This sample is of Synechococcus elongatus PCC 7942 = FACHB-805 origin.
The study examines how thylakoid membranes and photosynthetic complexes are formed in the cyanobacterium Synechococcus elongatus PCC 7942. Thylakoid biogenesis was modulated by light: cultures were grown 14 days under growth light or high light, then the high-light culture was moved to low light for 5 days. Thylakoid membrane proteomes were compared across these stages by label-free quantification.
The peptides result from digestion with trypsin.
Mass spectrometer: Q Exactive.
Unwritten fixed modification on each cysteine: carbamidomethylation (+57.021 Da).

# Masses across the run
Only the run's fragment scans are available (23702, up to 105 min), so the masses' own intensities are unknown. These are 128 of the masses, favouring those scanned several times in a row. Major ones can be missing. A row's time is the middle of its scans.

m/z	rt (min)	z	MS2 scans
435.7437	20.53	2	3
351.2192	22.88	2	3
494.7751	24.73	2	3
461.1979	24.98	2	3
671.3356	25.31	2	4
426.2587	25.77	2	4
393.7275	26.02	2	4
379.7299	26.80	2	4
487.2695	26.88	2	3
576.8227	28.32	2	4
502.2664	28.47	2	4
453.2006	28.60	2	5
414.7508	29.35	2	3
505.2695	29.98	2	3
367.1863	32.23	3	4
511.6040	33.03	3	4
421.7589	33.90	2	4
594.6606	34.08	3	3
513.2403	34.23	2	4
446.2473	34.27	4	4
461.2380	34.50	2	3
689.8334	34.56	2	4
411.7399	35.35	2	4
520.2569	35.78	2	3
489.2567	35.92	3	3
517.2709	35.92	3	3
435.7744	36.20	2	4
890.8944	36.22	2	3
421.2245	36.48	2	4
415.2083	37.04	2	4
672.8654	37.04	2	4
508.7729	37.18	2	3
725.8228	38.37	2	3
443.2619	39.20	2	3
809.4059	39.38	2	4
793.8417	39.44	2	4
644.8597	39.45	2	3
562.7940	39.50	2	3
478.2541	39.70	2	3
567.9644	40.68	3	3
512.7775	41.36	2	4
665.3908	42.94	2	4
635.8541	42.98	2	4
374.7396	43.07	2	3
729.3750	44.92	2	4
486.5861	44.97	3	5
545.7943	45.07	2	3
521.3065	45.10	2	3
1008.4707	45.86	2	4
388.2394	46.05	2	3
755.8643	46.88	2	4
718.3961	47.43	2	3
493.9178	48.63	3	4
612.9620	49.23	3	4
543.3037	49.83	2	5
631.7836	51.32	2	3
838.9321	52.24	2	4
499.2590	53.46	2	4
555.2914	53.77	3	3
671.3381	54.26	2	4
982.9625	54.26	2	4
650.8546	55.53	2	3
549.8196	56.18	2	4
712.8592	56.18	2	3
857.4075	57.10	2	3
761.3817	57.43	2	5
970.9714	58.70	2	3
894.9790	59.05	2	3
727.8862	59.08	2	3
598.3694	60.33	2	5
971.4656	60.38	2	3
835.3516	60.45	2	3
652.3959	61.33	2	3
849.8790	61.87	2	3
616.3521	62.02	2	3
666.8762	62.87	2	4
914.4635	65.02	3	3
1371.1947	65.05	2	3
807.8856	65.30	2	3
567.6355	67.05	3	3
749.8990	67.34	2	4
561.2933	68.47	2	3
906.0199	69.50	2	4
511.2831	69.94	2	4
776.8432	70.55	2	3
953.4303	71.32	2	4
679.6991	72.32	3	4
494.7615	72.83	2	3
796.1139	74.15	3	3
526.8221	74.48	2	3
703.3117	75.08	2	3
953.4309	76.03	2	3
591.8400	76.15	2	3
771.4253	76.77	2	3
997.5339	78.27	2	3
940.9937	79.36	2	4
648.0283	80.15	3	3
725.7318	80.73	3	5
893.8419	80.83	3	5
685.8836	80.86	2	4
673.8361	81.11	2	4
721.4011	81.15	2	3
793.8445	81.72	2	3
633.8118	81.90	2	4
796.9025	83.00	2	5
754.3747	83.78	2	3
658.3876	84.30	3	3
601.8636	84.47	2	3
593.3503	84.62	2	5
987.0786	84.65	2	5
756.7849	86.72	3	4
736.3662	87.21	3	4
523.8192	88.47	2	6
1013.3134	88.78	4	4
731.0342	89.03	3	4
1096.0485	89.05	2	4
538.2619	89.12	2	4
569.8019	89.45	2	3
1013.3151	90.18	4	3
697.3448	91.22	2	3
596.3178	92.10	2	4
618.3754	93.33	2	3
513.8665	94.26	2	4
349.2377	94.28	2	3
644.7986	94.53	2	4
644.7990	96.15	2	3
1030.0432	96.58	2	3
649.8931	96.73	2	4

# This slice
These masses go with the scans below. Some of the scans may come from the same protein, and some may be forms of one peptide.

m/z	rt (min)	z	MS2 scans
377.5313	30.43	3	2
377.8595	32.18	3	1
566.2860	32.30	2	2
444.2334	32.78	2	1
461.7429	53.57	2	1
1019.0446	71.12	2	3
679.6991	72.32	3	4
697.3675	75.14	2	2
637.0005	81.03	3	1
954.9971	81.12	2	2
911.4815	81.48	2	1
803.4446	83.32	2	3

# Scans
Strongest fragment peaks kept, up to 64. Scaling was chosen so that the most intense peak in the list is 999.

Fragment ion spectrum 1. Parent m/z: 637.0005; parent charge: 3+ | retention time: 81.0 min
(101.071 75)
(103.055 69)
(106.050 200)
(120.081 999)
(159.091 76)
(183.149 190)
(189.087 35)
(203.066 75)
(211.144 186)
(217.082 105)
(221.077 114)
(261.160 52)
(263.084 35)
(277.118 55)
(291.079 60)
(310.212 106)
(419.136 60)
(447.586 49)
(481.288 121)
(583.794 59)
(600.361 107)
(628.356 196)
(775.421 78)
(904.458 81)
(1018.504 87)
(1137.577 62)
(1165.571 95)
Annotated peaks: y(1) +S (106.050), y(2) +D (221.077), b(4) (481.288), b(5) +F (628.356), b(6) +F (775.421), b(7) +E (904.458), b(8) +N (1018.504), b(9) +F (1165.571), y(2)-H2O (203.066), a(5) (600.361), a(9) (1137.577), LP-CO internal (183.149), TD-CO internal (189.087), LP internal (211.144), TD internal (217.082), FE internal (277.118), PIV internal (310.212), immonium F (120.081)
Putative IDs: {"RLPNFFENFPIVLTDS": "99%"}

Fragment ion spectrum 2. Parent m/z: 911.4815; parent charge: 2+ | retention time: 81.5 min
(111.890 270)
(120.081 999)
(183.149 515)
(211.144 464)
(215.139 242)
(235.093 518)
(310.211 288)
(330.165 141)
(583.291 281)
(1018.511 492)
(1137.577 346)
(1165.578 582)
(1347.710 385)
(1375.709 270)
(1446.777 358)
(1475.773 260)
Annotated peaks: y(2) +TD (235.093), b(8) (1018.511), b(9) +F (1165.578), b(9)^2+ (583.291), b(11) +PI (1375.709), y(3)-H2O (330.165), a(9) (1137.577), LP-CO internal (183.149), LP internal (211.144), LT internal (215.139), PIV internal (310.211), immonium F (120.081)
Putative IDs: {"RLPNFFENFPIVLTD": "90%"}

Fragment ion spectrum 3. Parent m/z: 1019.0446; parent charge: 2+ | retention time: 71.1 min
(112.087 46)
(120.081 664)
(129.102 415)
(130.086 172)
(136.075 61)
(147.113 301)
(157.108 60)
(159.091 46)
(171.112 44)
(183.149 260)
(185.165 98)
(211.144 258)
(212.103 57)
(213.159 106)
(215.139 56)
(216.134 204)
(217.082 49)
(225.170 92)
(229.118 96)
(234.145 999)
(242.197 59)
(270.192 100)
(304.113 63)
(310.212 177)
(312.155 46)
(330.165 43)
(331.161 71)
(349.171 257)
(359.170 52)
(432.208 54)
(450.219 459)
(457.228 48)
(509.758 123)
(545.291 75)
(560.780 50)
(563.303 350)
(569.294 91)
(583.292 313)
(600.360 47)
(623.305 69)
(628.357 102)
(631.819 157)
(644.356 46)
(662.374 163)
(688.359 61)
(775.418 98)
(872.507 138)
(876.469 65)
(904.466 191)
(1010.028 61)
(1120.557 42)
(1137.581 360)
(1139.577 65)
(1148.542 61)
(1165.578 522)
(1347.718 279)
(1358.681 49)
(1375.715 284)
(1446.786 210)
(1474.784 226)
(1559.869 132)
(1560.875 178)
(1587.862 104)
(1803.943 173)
Compared with scan 1, the neutral mass is about 128.09 Da heavier. Recurring here: that scan's b(5), b(6), b(7) and b(9). Shifted by that mass: that scan's y(1) to 234.145 (y(2) here), y(2) to 349.171 (y(3) here).
Annotated peaks: y(1) +K (147.113), y(2) +S (234.145), y(3) +D (349.171), y(4) +T (450.219), y(5) +L (563.303), y(6) +V (662.374), y(8) +PI (872.507), b(2) +RL (270.192), b(5) +PNF (628.357), b(6) +F (775.418), b(7) +E (904.466), b(8)^2+ +N (509.758), b(9) +F (1165.578), b(9)^2+ (583.292), b(10)^2+ +P (631.819), b(11) +I (1375.715), b(11)^2+ (688.359), b(12) +V (1474.784), b(13) +L (1587.862), b(15) +TD (1803.943), y(1)-H2O (129.102), y(1)-NH3 (130.086), y(2)-H2O (216.134), y(3)-H2O (331.161), y(4)-H2O (432.208), y(5)-H2O (545.291), y(6)-H2O (644.356), b(9)-NH3 (1148.542), b(10)-NH3^2+ (623.305), b(11)-NH3 (1358.681), a(2) (242.197), a(5) (600.360), a(7) (876.469), a(9) (1137.581), a(11) (1347.718), a(12) (1446.786), a(13) (1559.869), parent-H2O^2+ (1010.028), LP-CO internal (183.149), IV-CO internal (185.165), LP internal (211.144), PN internal (212.103), IV internal (213.159), LT internal (215.139), TD internal (217.082), TDS internal (304.113), PIV internal (310.212), LTD-H2O internal (312.155), LTD internal (330.165), PNF internal (359.170), immonium R-NH3 (112.087), immonium F (120.081), a(13) M+1 (1560.875)
Putative IDs: {"RLPNFFENFPIVLTDSK": "99%"}

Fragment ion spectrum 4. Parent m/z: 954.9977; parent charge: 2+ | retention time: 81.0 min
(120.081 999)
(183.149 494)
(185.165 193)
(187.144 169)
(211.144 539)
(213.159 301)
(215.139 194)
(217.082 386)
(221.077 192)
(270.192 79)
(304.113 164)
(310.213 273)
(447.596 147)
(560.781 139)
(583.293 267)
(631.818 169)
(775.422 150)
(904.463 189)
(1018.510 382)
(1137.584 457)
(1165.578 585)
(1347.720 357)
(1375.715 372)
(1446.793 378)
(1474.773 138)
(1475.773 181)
Same neutral mass as scan 1, in a different charge state and at about the same time. The peaks in common include that scan's b(6), b(7), b(8), b(9) and y(2).
Annotated peaks: y(2) +DS (221.077), b(2) +RL (270.192), b(6) (775.422), b(7) +E (904.463), b(8) +N (1018.510), b(9) +F (1165.578), b(9)^2+ (583.293), b(10)^2+ +P (631.818), b(11) +I (1375.715), b(12) +V (1474.773), y(3)-H2O (304.113), a(9) (1137.584), a(11) (1347.720), a(12) (1446.793), LP-CO internal (183.149), IV-CO internal (185.165), LT-CO internal (187.144), LP internal (211.144), IV internal (213.159), LT internal (215.139), TD internal (217.082), PIV internal (310.213), immonium F (120.081), b(12) M+1 (1475.773)
Putative IDs: {"RLPNFFENFPIVLTDS": "99%"}

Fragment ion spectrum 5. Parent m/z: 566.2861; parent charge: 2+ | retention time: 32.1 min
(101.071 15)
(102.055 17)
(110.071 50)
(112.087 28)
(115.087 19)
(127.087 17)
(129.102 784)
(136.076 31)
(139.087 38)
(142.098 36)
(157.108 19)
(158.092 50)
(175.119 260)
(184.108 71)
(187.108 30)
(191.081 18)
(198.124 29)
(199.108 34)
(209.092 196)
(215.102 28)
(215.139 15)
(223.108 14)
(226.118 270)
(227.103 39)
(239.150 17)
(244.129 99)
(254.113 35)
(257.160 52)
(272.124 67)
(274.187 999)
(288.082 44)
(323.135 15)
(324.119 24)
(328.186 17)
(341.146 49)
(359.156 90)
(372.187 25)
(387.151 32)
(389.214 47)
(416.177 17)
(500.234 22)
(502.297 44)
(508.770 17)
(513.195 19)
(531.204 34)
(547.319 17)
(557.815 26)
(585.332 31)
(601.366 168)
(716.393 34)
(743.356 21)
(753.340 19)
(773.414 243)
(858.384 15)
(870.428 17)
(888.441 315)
Annotated peaks: y(1) +R (175.119), y(2) +V (274.187), y(3) +D (389.214), y(4) +L (502.297), y(5) +V (601.366), y(6) +D (716.393), y(7) +G (773.414), y(8) +N(deam) (888.441), y(9)^2+ +K (508.770), b(2) +DK (244.129), b(3) +N(deam) (359.156), b(4) +G (416.177), b(5) +D (531.204), b(7) +VL (743.356), b(8) +D (858.384), y(1)-H2O (157.108), y(1)-NH3 (158.092), y(2)-NH3 (257.160), y(8)-H2O (870.428), b(2)-H2O (226.118), b(2)-NH3 (227.103), b(3)-H2O (341.146), b(5)-H2O (513.195), DV-CO internal (187.108), DV internal (215.102), GDV internal (272.124), N(deam)GD internal (288.082), DVL internal (328.186), N(deam)GDV internal (387.151), immonium R-NH3 (112.087)
Putative IDs: {"DKN(deam)GDVLDVR": "99%"}

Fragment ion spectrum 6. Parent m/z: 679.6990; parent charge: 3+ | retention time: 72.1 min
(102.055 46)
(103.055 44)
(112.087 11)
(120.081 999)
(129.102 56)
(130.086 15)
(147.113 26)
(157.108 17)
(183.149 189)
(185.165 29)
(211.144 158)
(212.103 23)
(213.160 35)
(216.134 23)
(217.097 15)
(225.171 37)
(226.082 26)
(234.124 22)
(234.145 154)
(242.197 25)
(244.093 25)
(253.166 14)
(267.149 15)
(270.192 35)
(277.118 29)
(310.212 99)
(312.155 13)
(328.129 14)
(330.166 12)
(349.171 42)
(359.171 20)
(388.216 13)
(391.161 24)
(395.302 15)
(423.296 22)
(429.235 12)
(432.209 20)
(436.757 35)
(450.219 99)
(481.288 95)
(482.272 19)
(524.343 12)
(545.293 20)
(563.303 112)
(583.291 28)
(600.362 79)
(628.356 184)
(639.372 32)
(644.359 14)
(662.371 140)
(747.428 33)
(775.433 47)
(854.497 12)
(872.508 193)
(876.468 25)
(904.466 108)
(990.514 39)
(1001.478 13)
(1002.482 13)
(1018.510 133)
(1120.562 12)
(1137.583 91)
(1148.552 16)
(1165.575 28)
The same neutral mass as scan 3, at another charge. The peaks in common include scan 3's b(9)^2+, y(1), y(2), y(3), y(4), y(5), y(6) and y(8).
Annotated peaks: y(1) +K (147.113), y(2) +S (234.145), y(3) +D (349.171), y(4) +T (450.219), y(5) +L (563.303), y(6) +V (662.371), y(8) +PI (872.508), y(8)^2+ (436.757), b(2) +RL (270.192), b(4) +PN (481.288), b(5) +F (628.356), b(6)^2+ +F (388.216), b(7) +E (904.466), b(8) +N (1018.510), b(9) +F (1165.575), b(9)^2+ (583.291), y(1)-H2O (129.102), y(1)-NH3 (130.086), y(2)-H2O (216.134), y(4)-H2O (432.209), y(4)-NH3^2+ (217.097), y(5)-H2O (545.293), y(6)-H2O (644.359), y(8)-H2O (854.497), b(2)-NH3 (253.166), b(8)-NH3 (1001.478), b(9)-NH3 (1148.552), a(2) (242.197), a(5) (600.362), a(7) (876.468), a(8) (990.514), a(9) (1137.583), LP-CO internal (183.149), IV-CO internal (185.165), LP internal (211.144), PN internal (212.103), IV internal (213.160), EN-H2O internal (226.082), EN internal (244.093), FE internal (277.118), PIV internal (310.212), LTD-H2O internal (312.155), LTD internal (330.166), PNF internal (359.171), FEN internal (391.161), PIVL internal (423.296), VLTD internal (429.235), PIVLT internal (524.343), PIVLTD internal (639.372), immonium E (102.055), immonium R-NH3 (112.087), immonium F (120.081), b(8)-NH3 M+1 (1002.482)
Putative IDs: {"RLPNFFENFPIVLTDSK": "99%"}

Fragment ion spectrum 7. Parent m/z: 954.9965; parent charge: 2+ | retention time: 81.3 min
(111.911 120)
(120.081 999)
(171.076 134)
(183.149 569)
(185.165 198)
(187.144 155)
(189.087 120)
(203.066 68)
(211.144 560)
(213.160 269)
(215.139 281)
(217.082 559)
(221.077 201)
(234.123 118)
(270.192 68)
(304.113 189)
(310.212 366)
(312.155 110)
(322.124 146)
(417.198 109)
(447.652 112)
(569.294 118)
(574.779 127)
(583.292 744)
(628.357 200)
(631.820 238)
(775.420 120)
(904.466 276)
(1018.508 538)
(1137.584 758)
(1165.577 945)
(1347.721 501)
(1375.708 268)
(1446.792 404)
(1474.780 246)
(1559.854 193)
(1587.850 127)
The same neutral mass as scan 1, at another charge and at about the same time. Shared peaks include that scan's b(5), b(6), b(7), b(8), b(9) and y(2).
Annotated peaks: y(2) +DS (221.077), y(3) +T (322.124), b(2) +RL (270.192), b(5) +PNF (628.357), b(6) +F (775.420), b(7) +E (904.466), b(8) +N (1018.508), b(9) +F (1165.577), b(9)^2+ (583.292), b(10)^2+ +P (631.820), b(11) +I (1375.708), b(12) +V (1474.780), y(2)-H2O (203.066), y(3)-H2O (304.113), y(4)-H2O (417.198), b(9)-NH3^2+ (574.779), a(9) (1137.584), a(11) (1347.721), a(12) (1446.792), LP-CO internal (183.149), IV-CO internal (185.165), LT-CO internal (187.144), TD-CO internal (189.087), LP internal (211.144), IV internal (213.160), LT internal (215.139), TD internal (217.082), PIV internal (310.212), immonium F (120.081)
Putative IDs: {"RLPNFFENFPIVLTDS": "99%"}

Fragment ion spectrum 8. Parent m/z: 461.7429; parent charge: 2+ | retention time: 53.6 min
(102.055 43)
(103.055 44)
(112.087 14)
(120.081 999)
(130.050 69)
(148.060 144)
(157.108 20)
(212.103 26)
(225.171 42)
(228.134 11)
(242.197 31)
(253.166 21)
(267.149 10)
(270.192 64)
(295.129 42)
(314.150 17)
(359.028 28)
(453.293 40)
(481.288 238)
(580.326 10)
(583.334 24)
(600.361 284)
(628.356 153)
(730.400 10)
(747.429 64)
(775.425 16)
Relative to scan 7, the neutral mass is about 986.51 Da lighter. Shared peaks include scan 7's b(2), b(5) and b(6).
Annotated peaks: y(1) +E (148.060), y(2) +F (295.129), b(2) +RL (270.192), b(4) +PN (481.288), b(5) +F (628.356), b(6) +F (775.425), y(1)-H2O (130.050), b(2)-NH3 (253.166), a(2) (242.197), a(4) (453.293), a(5) (600.361), a(6) (747.429), PN internal (212.103), immonium E (102.055), immonium R-NH3 (112.087), immonium F (120.081)
Putative IDs: {"RLPNFFE": "95%"}

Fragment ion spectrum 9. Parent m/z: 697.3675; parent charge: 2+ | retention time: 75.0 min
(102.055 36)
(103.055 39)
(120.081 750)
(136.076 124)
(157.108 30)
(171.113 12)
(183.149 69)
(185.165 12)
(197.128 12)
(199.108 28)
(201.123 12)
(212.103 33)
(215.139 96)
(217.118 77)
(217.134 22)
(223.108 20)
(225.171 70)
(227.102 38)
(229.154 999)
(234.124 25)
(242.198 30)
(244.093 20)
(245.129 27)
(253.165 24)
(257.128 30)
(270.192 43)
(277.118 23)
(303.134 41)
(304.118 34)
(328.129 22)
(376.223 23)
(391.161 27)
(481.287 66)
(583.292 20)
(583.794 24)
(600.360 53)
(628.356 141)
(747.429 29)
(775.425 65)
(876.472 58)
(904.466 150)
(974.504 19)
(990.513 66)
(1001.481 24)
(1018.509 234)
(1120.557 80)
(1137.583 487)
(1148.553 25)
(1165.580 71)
Against scan 2, the neutral mass is about 428.23 Da lighter. Shared peaks include that scan's b(8), b(9) and b(9)^2+.
Annotated peaks: y(2) +PI (229.154), y(3) +F (376.223), b(2) +RL (270.192), b(4) +PN (481.287), b(5) +F (628.356), b(6) +F (775.425), b(7) +E (904.466), b(8) +N (1018.509), b(9) +F (1165.580), b(9)^2+ (583.292), b(2)-NH3 (253.165), b(8)-NH3 (1001.481), b(9)-NH3 (1148.553), a(2) (242.198), a(5) (600.360), a(6) (747.429), a(7) (876.472), a(8) (990.513), a(9) (1137.583), PN internal (212.103), FP-CO internal (217.134), EN internal (244.093), FP internal (245.129), FE internal (277.118), FEN internal (391.161), immonium E (102.055), immonium F (120.081), b(9)^2+ M+1 (583.794)
Putative IDs: {"RLPNFFENFPI": "99%"}

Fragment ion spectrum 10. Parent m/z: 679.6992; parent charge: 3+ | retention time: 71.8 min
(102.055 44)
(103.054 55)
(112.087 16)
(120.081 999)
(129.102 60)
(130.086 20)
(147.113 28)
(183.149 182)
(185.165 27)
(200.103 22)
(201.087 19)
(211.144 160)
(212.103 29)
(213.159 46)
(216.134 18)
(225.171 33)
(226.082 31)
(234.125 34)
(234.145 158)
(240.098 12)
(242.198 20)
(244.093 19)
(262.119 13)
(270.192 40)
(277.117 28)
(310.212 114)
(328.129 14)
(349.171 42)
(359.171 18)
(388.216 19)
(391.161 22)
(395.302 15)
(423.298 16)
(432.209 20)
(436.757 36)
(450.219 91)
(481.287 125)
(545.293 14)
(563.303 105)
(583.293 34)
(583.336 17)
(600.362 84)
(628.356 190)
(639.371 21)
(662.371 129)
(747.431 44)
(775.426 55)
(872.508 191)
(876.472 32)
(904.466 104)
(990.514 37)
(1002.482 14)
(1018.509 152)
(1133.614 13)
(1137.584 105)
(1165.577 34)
Same precursor as scan 6 and at about the same time. The peaks in common include scan 6's y(1), y(2), y(3), y(4), y(5), y(6), y(8) and y(8)^2+.
Annotated peaks: y(1) +K (147.113), y(2) +S (234.145), y(3) +D (349.171), y(4) +T (450.219), y(5) +L (563.303), y(6) +V (662.371), y(8) +PI (872.508), y(8)^2+ (436.757), y(10) +NF (1133.614), b(2) +RL (270.192), b(4) +PN (481.287), b(5) +F (628.356), b(6) +F (775.426), b(6)^2+ (388.216), b(7) +E (904.466), b(8) +N (1018.509), b(9) +F (1165.577), b(9)^2+ (583.293), y(1)-H2O (129.102), y(1)-NH3 (130.086), y(2)-H2O (216.134), y(4)-H2O (432.209), y(5)-H2O (545.293), a(2) (242.198), a(5) (600.362), a(6) (747.431), a(7) (876.472), a(8) (990.514), a(9) (1137.584), LP-CO internal (183.149), IV-CO internal (185.165), LP internal (211.144), PN internal (212.103), IV internal (213.159), EN-H2O internal (226.082), NF-CO internal (234.125), EN internal (244.093), NF internal (262.119), FE internal (277.117), PIV internal (310.212), PNF internal (359.171), FEN internal (391.161), PIVL internal (423.298), PIVLTD internal (639.371), immonium E (102.055), immonium R-NH3 (112.087), immonium F (120.081)
Putative IDs: {"RLPNFFENFPIVLTDSK": "99%"}

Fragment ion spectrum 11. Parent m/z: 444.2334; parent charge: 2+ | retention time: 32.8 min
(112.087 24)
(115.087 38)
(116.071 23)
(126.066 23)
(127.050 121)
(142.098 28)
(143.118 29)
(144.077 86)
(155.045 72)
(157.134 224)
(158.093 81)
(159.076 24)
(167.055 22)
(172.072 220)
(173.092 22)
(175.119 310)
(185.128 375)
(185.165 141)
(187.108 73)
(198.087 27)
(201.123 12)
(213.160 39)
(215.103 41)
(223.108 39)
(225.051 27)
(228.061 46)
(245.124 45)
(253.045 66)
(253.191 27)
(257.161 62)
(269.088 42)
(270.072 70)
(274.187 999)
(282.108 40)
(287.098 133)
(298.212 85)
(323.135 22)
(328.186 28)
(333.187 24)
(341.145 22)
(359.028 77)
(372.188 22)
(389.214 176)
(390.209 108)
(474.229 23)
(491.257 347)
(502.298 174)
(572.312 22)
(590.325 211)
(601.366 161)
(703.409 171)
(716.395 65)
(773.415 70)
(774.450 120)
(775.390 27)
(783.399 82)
Compared with scan 5, the neutral mass is about 244.11 Da lighter. Shared peaks include scan 5's y(1), y(2), y(3), y(4), y(5), y(6) and y(7). Shifted by that mass: scan 5's b(4) to 172.072 (b(2) here), b(5) to 287.098 (b(3) here).
Annotated peaks: y(1) +R (175.119), y(2) +V (274.187), y(3) +D (389.214), y(4) +L (502.298), y(5) +V (601.366), y(6) +D (716.395), y(7) +G (773.415), b(2) +NG (172.072), b(3) +D (287.098), y(1)-NH3 (158.093), y(2)-NH3 (257.161), y(3)-NH3 (372.188), b(2)-NH3 (155.045), b(3)-H2O (269.088), b(3)-NH3 (270.072), a(2) (144.077), VL-CO internal (185.165), DV-CO internal (187.108), VL internal (213.160), DV internal (215.103), DVL internal (328.186), immonium R-NH3 (112.087)
Putative IDs: {"NGDVLDVR": "99%"}

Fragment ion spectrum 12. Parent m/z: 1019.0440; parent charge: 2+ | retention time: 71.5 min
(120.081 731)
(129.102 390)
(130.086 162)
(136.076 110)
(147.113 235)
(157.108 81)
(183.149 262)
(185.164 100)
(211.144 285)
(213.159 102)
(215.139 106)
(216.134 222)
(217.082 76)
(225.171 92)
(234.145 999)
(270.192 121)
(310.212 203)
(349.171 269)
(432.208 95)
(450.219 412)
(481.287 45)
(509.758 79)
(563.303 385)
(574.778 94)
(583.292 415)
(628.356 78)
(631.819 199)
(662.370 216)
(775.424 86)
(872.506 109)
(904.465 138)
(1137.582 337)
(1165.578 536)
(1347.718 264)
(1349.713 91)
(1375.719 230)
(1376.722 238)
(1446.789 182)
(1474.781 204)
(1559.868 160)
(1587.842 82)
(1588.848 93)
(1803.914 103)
Same precursor as scan 3 and at about the same time. Shared peaks include scan 3's b(12), y(1), y(2), y(3), y(4), y(5), y(6) and y(8).
Annotated peaks: y(1) +K (147.113), y(2) +S (234.145), y(3) +D (349.171), y(4) +T (450.219), y(5) +L (563.303), y(6) +V (662.370), y(8) +PI (872.506), b(2) +RL (270.192), b(4) +PN (481.287), b(5) +F (628.356), b(6) +F (775.424), b(7) +E (904.465), b(8)^2+ +N (509.758), b(9) +F (1165.578), b(9)^2+ (583.292), b(10)^2+ +P (631.819), b(11) +I (1375.719), b(12) +V (1474.781), y(1)-H2O (129.102), y(1)-NH3 (130.086), y(2)-H2O (216.134), y(4)-H2O (432.208), b(9)-NH3^2+ (574.778), a(9) (1137.582), a(11) (1347.718), a(12) (1446.789), LP-CO internal (183.149), IV-CO internal (185.164), LP internal (211.144), IV internal (213.159), LT internal (215.139), TD internal (217.082), PIV internal (310.212), immonium F (120.081), b(11) M+1 (1376.722)
Putative IDs: {"RLPNFFENFPIVLTDSK": "99%"}

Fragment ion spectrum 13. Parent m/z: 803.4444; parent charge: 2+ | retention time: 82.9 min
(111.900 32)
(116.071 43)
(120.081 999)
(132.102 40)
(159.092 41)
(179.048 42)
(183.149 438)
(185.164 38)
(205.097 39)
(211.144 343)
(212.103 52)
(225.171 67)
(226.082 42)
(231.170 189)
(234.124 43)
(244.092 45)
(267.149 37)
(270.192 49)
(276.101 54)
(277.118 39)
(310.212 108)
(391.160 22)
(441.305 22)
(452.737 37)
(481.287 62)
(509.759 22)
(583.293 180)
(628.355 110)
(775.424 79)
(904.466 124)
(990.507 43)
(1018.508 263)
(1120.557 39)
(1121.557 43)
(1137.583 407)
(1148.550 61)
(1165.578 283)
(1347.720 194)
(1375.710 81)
Against scan 9, the neutral mass is about 212.15 Da heavier. Recurring here: that scan's b(2), b(4), b(5), b(6), b(7), b(8), b(9) and b(9)^2+. Shifted by that mass: scan 9's y(2) to 441.305 (y(4) here).
Annotated peaks: y(1) +L (132.102), y(2) +V (231.170), y(4) +PI (441.305), b(2) +RL (270.192), b(4) +PN (481.287), b(5) +F (628.355), b(6) +F (775.424), b(7) +E (904.466), b(7)^2+ (452.737), b(8) +N (1018.508), b(8)^2+ (509.759), b(9) +F (1165.578), b(9)^2+ (583.293), b(11) +PI (1375.710), b(9)-NH3 (1148.550), a(9) (1137.583), a(11) (1347.720), LP-CO internal (183.149), LP internal (211.144), PN internal (212.103), EN-H2O internal (226.082), EN internal (244.092), FE internal (277.118), PIV internal (310.212), FEN internal (391.160), immonium F (120.081)
Putative IDs: {"RLPNFFENFPIVL": "99%"}

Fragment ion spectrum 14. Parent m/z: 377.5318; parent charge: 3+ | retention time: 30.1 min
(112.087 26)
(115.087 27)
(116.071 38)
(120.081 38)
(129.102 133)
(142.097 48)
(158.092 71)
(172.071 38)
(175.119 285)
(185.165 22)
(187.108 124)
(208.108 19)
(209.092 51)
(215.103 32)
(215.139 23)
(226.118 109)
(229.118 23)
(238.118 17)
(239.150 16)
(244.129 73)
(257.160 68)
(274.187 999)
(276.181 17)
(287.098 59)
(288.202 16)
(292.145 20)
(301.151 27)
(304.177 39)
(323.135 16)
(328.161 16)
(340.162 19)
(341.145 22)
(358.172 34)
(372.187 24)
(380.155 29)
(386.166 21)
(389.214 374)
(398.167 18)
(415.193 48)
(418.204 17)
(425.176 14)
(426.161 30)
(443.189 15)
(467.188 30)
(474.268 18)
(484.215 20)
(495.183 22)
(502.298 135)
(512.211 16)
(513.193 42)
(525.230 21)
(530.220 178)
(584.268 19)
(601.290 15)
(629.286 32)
Relative to scan 5, the neutral mass is about 0.98 Da lighter. Shared peaks include scan 5's b(2), y(1), y(2), y(3) and y(4). Shifted by that mass: that scan's b(3) to 358.172, b(4) to 415.193, b(5) to 530.220.
Annotated peaks: y(1) +R (175.119), y(2) +V (274.187), y(3) +D (389.214), y(4) +L (502.298), b(2) +DK (244.129), b(3) +N (358.172), b(4) +G (415.193), b(5) +D (530.220), b(6) +V (629.286), y(1)-NH3 (158.092), y(2)-NH3 (257.160), y(3)-NH3 (372.187), b(2)-H2O (226.118), b(3)-H2O (340.162), b(3)-NH3 (341.145), b(4)-NH3 (398.167), b(5)-H2O (512.211), b(5)-NH3 (513.193), a(6) (601.290), NG internal (172.071), DV-CO internal (187.108), DV internal (215.103), LD internal (229.118), NGD internal (287.098), NGDV internal (386.166), immonium R-NH3 (112.087)
Putative IDs: {"DKNGDVLDVR": "98%"}

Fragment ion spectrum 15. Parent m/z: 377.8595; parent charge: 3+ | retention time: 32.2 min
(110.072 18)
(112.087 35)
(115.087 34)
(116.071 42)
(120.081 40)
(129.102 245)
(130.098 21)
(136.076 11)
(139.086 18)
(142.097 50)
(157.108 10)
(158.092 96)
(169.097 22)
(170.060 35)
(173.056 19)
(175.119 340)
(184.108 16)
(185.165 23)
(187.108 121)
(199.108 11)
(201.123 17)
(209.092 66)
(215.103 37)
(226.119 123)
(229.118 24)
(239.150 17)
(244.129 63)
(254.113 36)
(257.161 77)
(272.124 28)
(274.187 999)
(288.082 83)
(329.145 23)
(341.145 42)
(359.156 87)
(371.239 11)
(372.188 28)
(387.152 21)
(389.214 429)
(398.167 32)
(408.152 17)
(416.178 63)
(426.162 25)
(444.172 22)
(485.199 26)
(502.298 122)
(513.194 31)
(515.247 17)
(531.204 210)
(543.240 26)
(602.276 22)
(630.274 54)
Same neutral mass as scan 5, at another charge and at about the same time. Shared peaks include that scan's b(2), b(3), b(4), b(5), y(1), y(2), y(3) and y(4).
Annotated peaks: y(1) +R (175.119), y(2) +V (274.187), y(3) +D (389.214), y(4) +L (502.298), b(2) +DK (244.129), b(3) +N(deam) (359.156), b(4) +G (416.178), b(5) +D (531.204), b(6) +V (630.274), y(1)-H2O (157.108), y(1)-NH3 (158.092), y(2)-NH3 (257.161), b(2)-H2O (226.119), b(3)-H2O (341.145), b(4)-H2O (398.167), b(5)-H2O (513.194), a(6) (602.276), N(deam)G internal (173.056), DV-CO internal (187.108), LD-CO internal (201.123), DV internal (215.103), LD internal (229.118), GDV internal (272.124), N(deam)GD internal (288.082), N(deam)GDV internal (387.152), immonium R-NH3 (112.087)
Putative IDs: {"DKN(deam)GDVLDVR": "99%"}

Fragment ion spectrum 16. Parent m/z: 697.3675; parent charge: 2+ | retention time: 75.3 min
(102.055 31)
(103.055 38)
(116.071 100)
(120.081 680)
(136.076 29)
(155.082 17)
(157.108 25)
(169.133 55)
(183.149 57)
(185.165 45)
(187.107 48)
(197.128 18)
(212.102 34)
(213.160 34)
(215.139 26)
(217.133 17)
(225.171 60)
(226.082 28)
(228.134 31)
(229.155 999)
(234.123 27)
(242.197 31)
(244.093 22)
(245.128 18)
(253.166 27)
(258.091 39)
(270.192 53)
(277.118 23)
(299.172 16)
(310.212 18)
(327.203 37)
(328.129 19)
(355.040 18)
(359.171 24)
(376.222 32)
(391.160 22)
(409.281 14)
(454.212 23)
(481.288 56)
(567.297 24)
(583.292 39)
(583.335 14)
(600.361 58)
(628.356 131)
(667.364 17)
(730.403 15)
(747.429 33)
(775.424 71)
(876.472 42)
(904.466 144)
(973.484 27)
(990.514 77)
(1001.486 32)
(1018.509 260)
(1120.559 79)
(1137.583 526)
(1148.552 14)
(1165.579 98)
Same precursor as scan 9 and at about the same time. Recurring here: scan 9's b(5), b(6), b(7), b(8), b(9), b(9)^2+, y(2) and y(3).
Annotated peaks: y(2) +PI (229.155), y(3) +F (376.222), b(2) +RL (270.192), b(4) +PN (481.288), b(5) +F (628.356), b(6) +F (775.424), b(7) +E (904.466), b(8) +N (1018.509), b(9) +F (1165.579), b(9)^2+ (583.292), b(2)-NH3 (253.166), b(8)-NH3 (1001.486), b(9)-NH3 (1148.552), a(2) (242.197), a(5) (600.361), a(6) (747.429), a(7) (876.472), a(8) (990.514), a(9) (1137.583), PN internal (212.102), FP-CO internal (217.133), EN-H2O internal (226.082), EN internal (244.093), FP internal (245.128), FE internal (277.118), PNF internal (359.171), FEN internal (391.160), immonium E (102.055), immonium F (120.081)
Putative IDs: {"RLPNFFENFPI": "99%"}

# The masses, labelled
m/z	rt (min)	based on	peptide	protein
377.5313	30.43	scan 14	DKNGDVLDVR	psbB
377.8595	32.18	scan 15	DKN(deam)GDVLDVR	psbB
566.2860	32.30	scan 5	DKN(deam)GDVLDVR	psbB
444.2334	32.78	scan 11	NGDVLDVR	psbB
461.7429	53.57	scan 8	RLPNFFE	psbB
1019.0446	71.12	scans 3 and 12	RLPNFFENFPIVLTDSK	psbB
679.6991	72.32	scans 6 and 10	RLPNFFENFPIVLTDSK	psbB
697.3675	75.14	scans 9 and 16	RLPNFFENFPI	psbB
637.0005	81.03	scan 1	RLPNFFENFPIVLTDS	psbB
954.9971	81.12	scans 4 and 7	RLPNFFENFPIVLTDS	psbB
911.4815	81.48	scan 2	RLPNFFENFPIVLTD	psbB
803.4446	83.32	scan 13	RLPNFFENFPIVL	psbB

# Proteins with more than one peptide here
- Scans 1, 2, 3, 4, 5, 6, 7, 8, 9, 10, 11, 12, 13, 14, 15 and 16: 8 peptides of Photosystem II CP47 reaction center protein (psbB, P31094). These scans cover residues 348-374 of its 508 residues.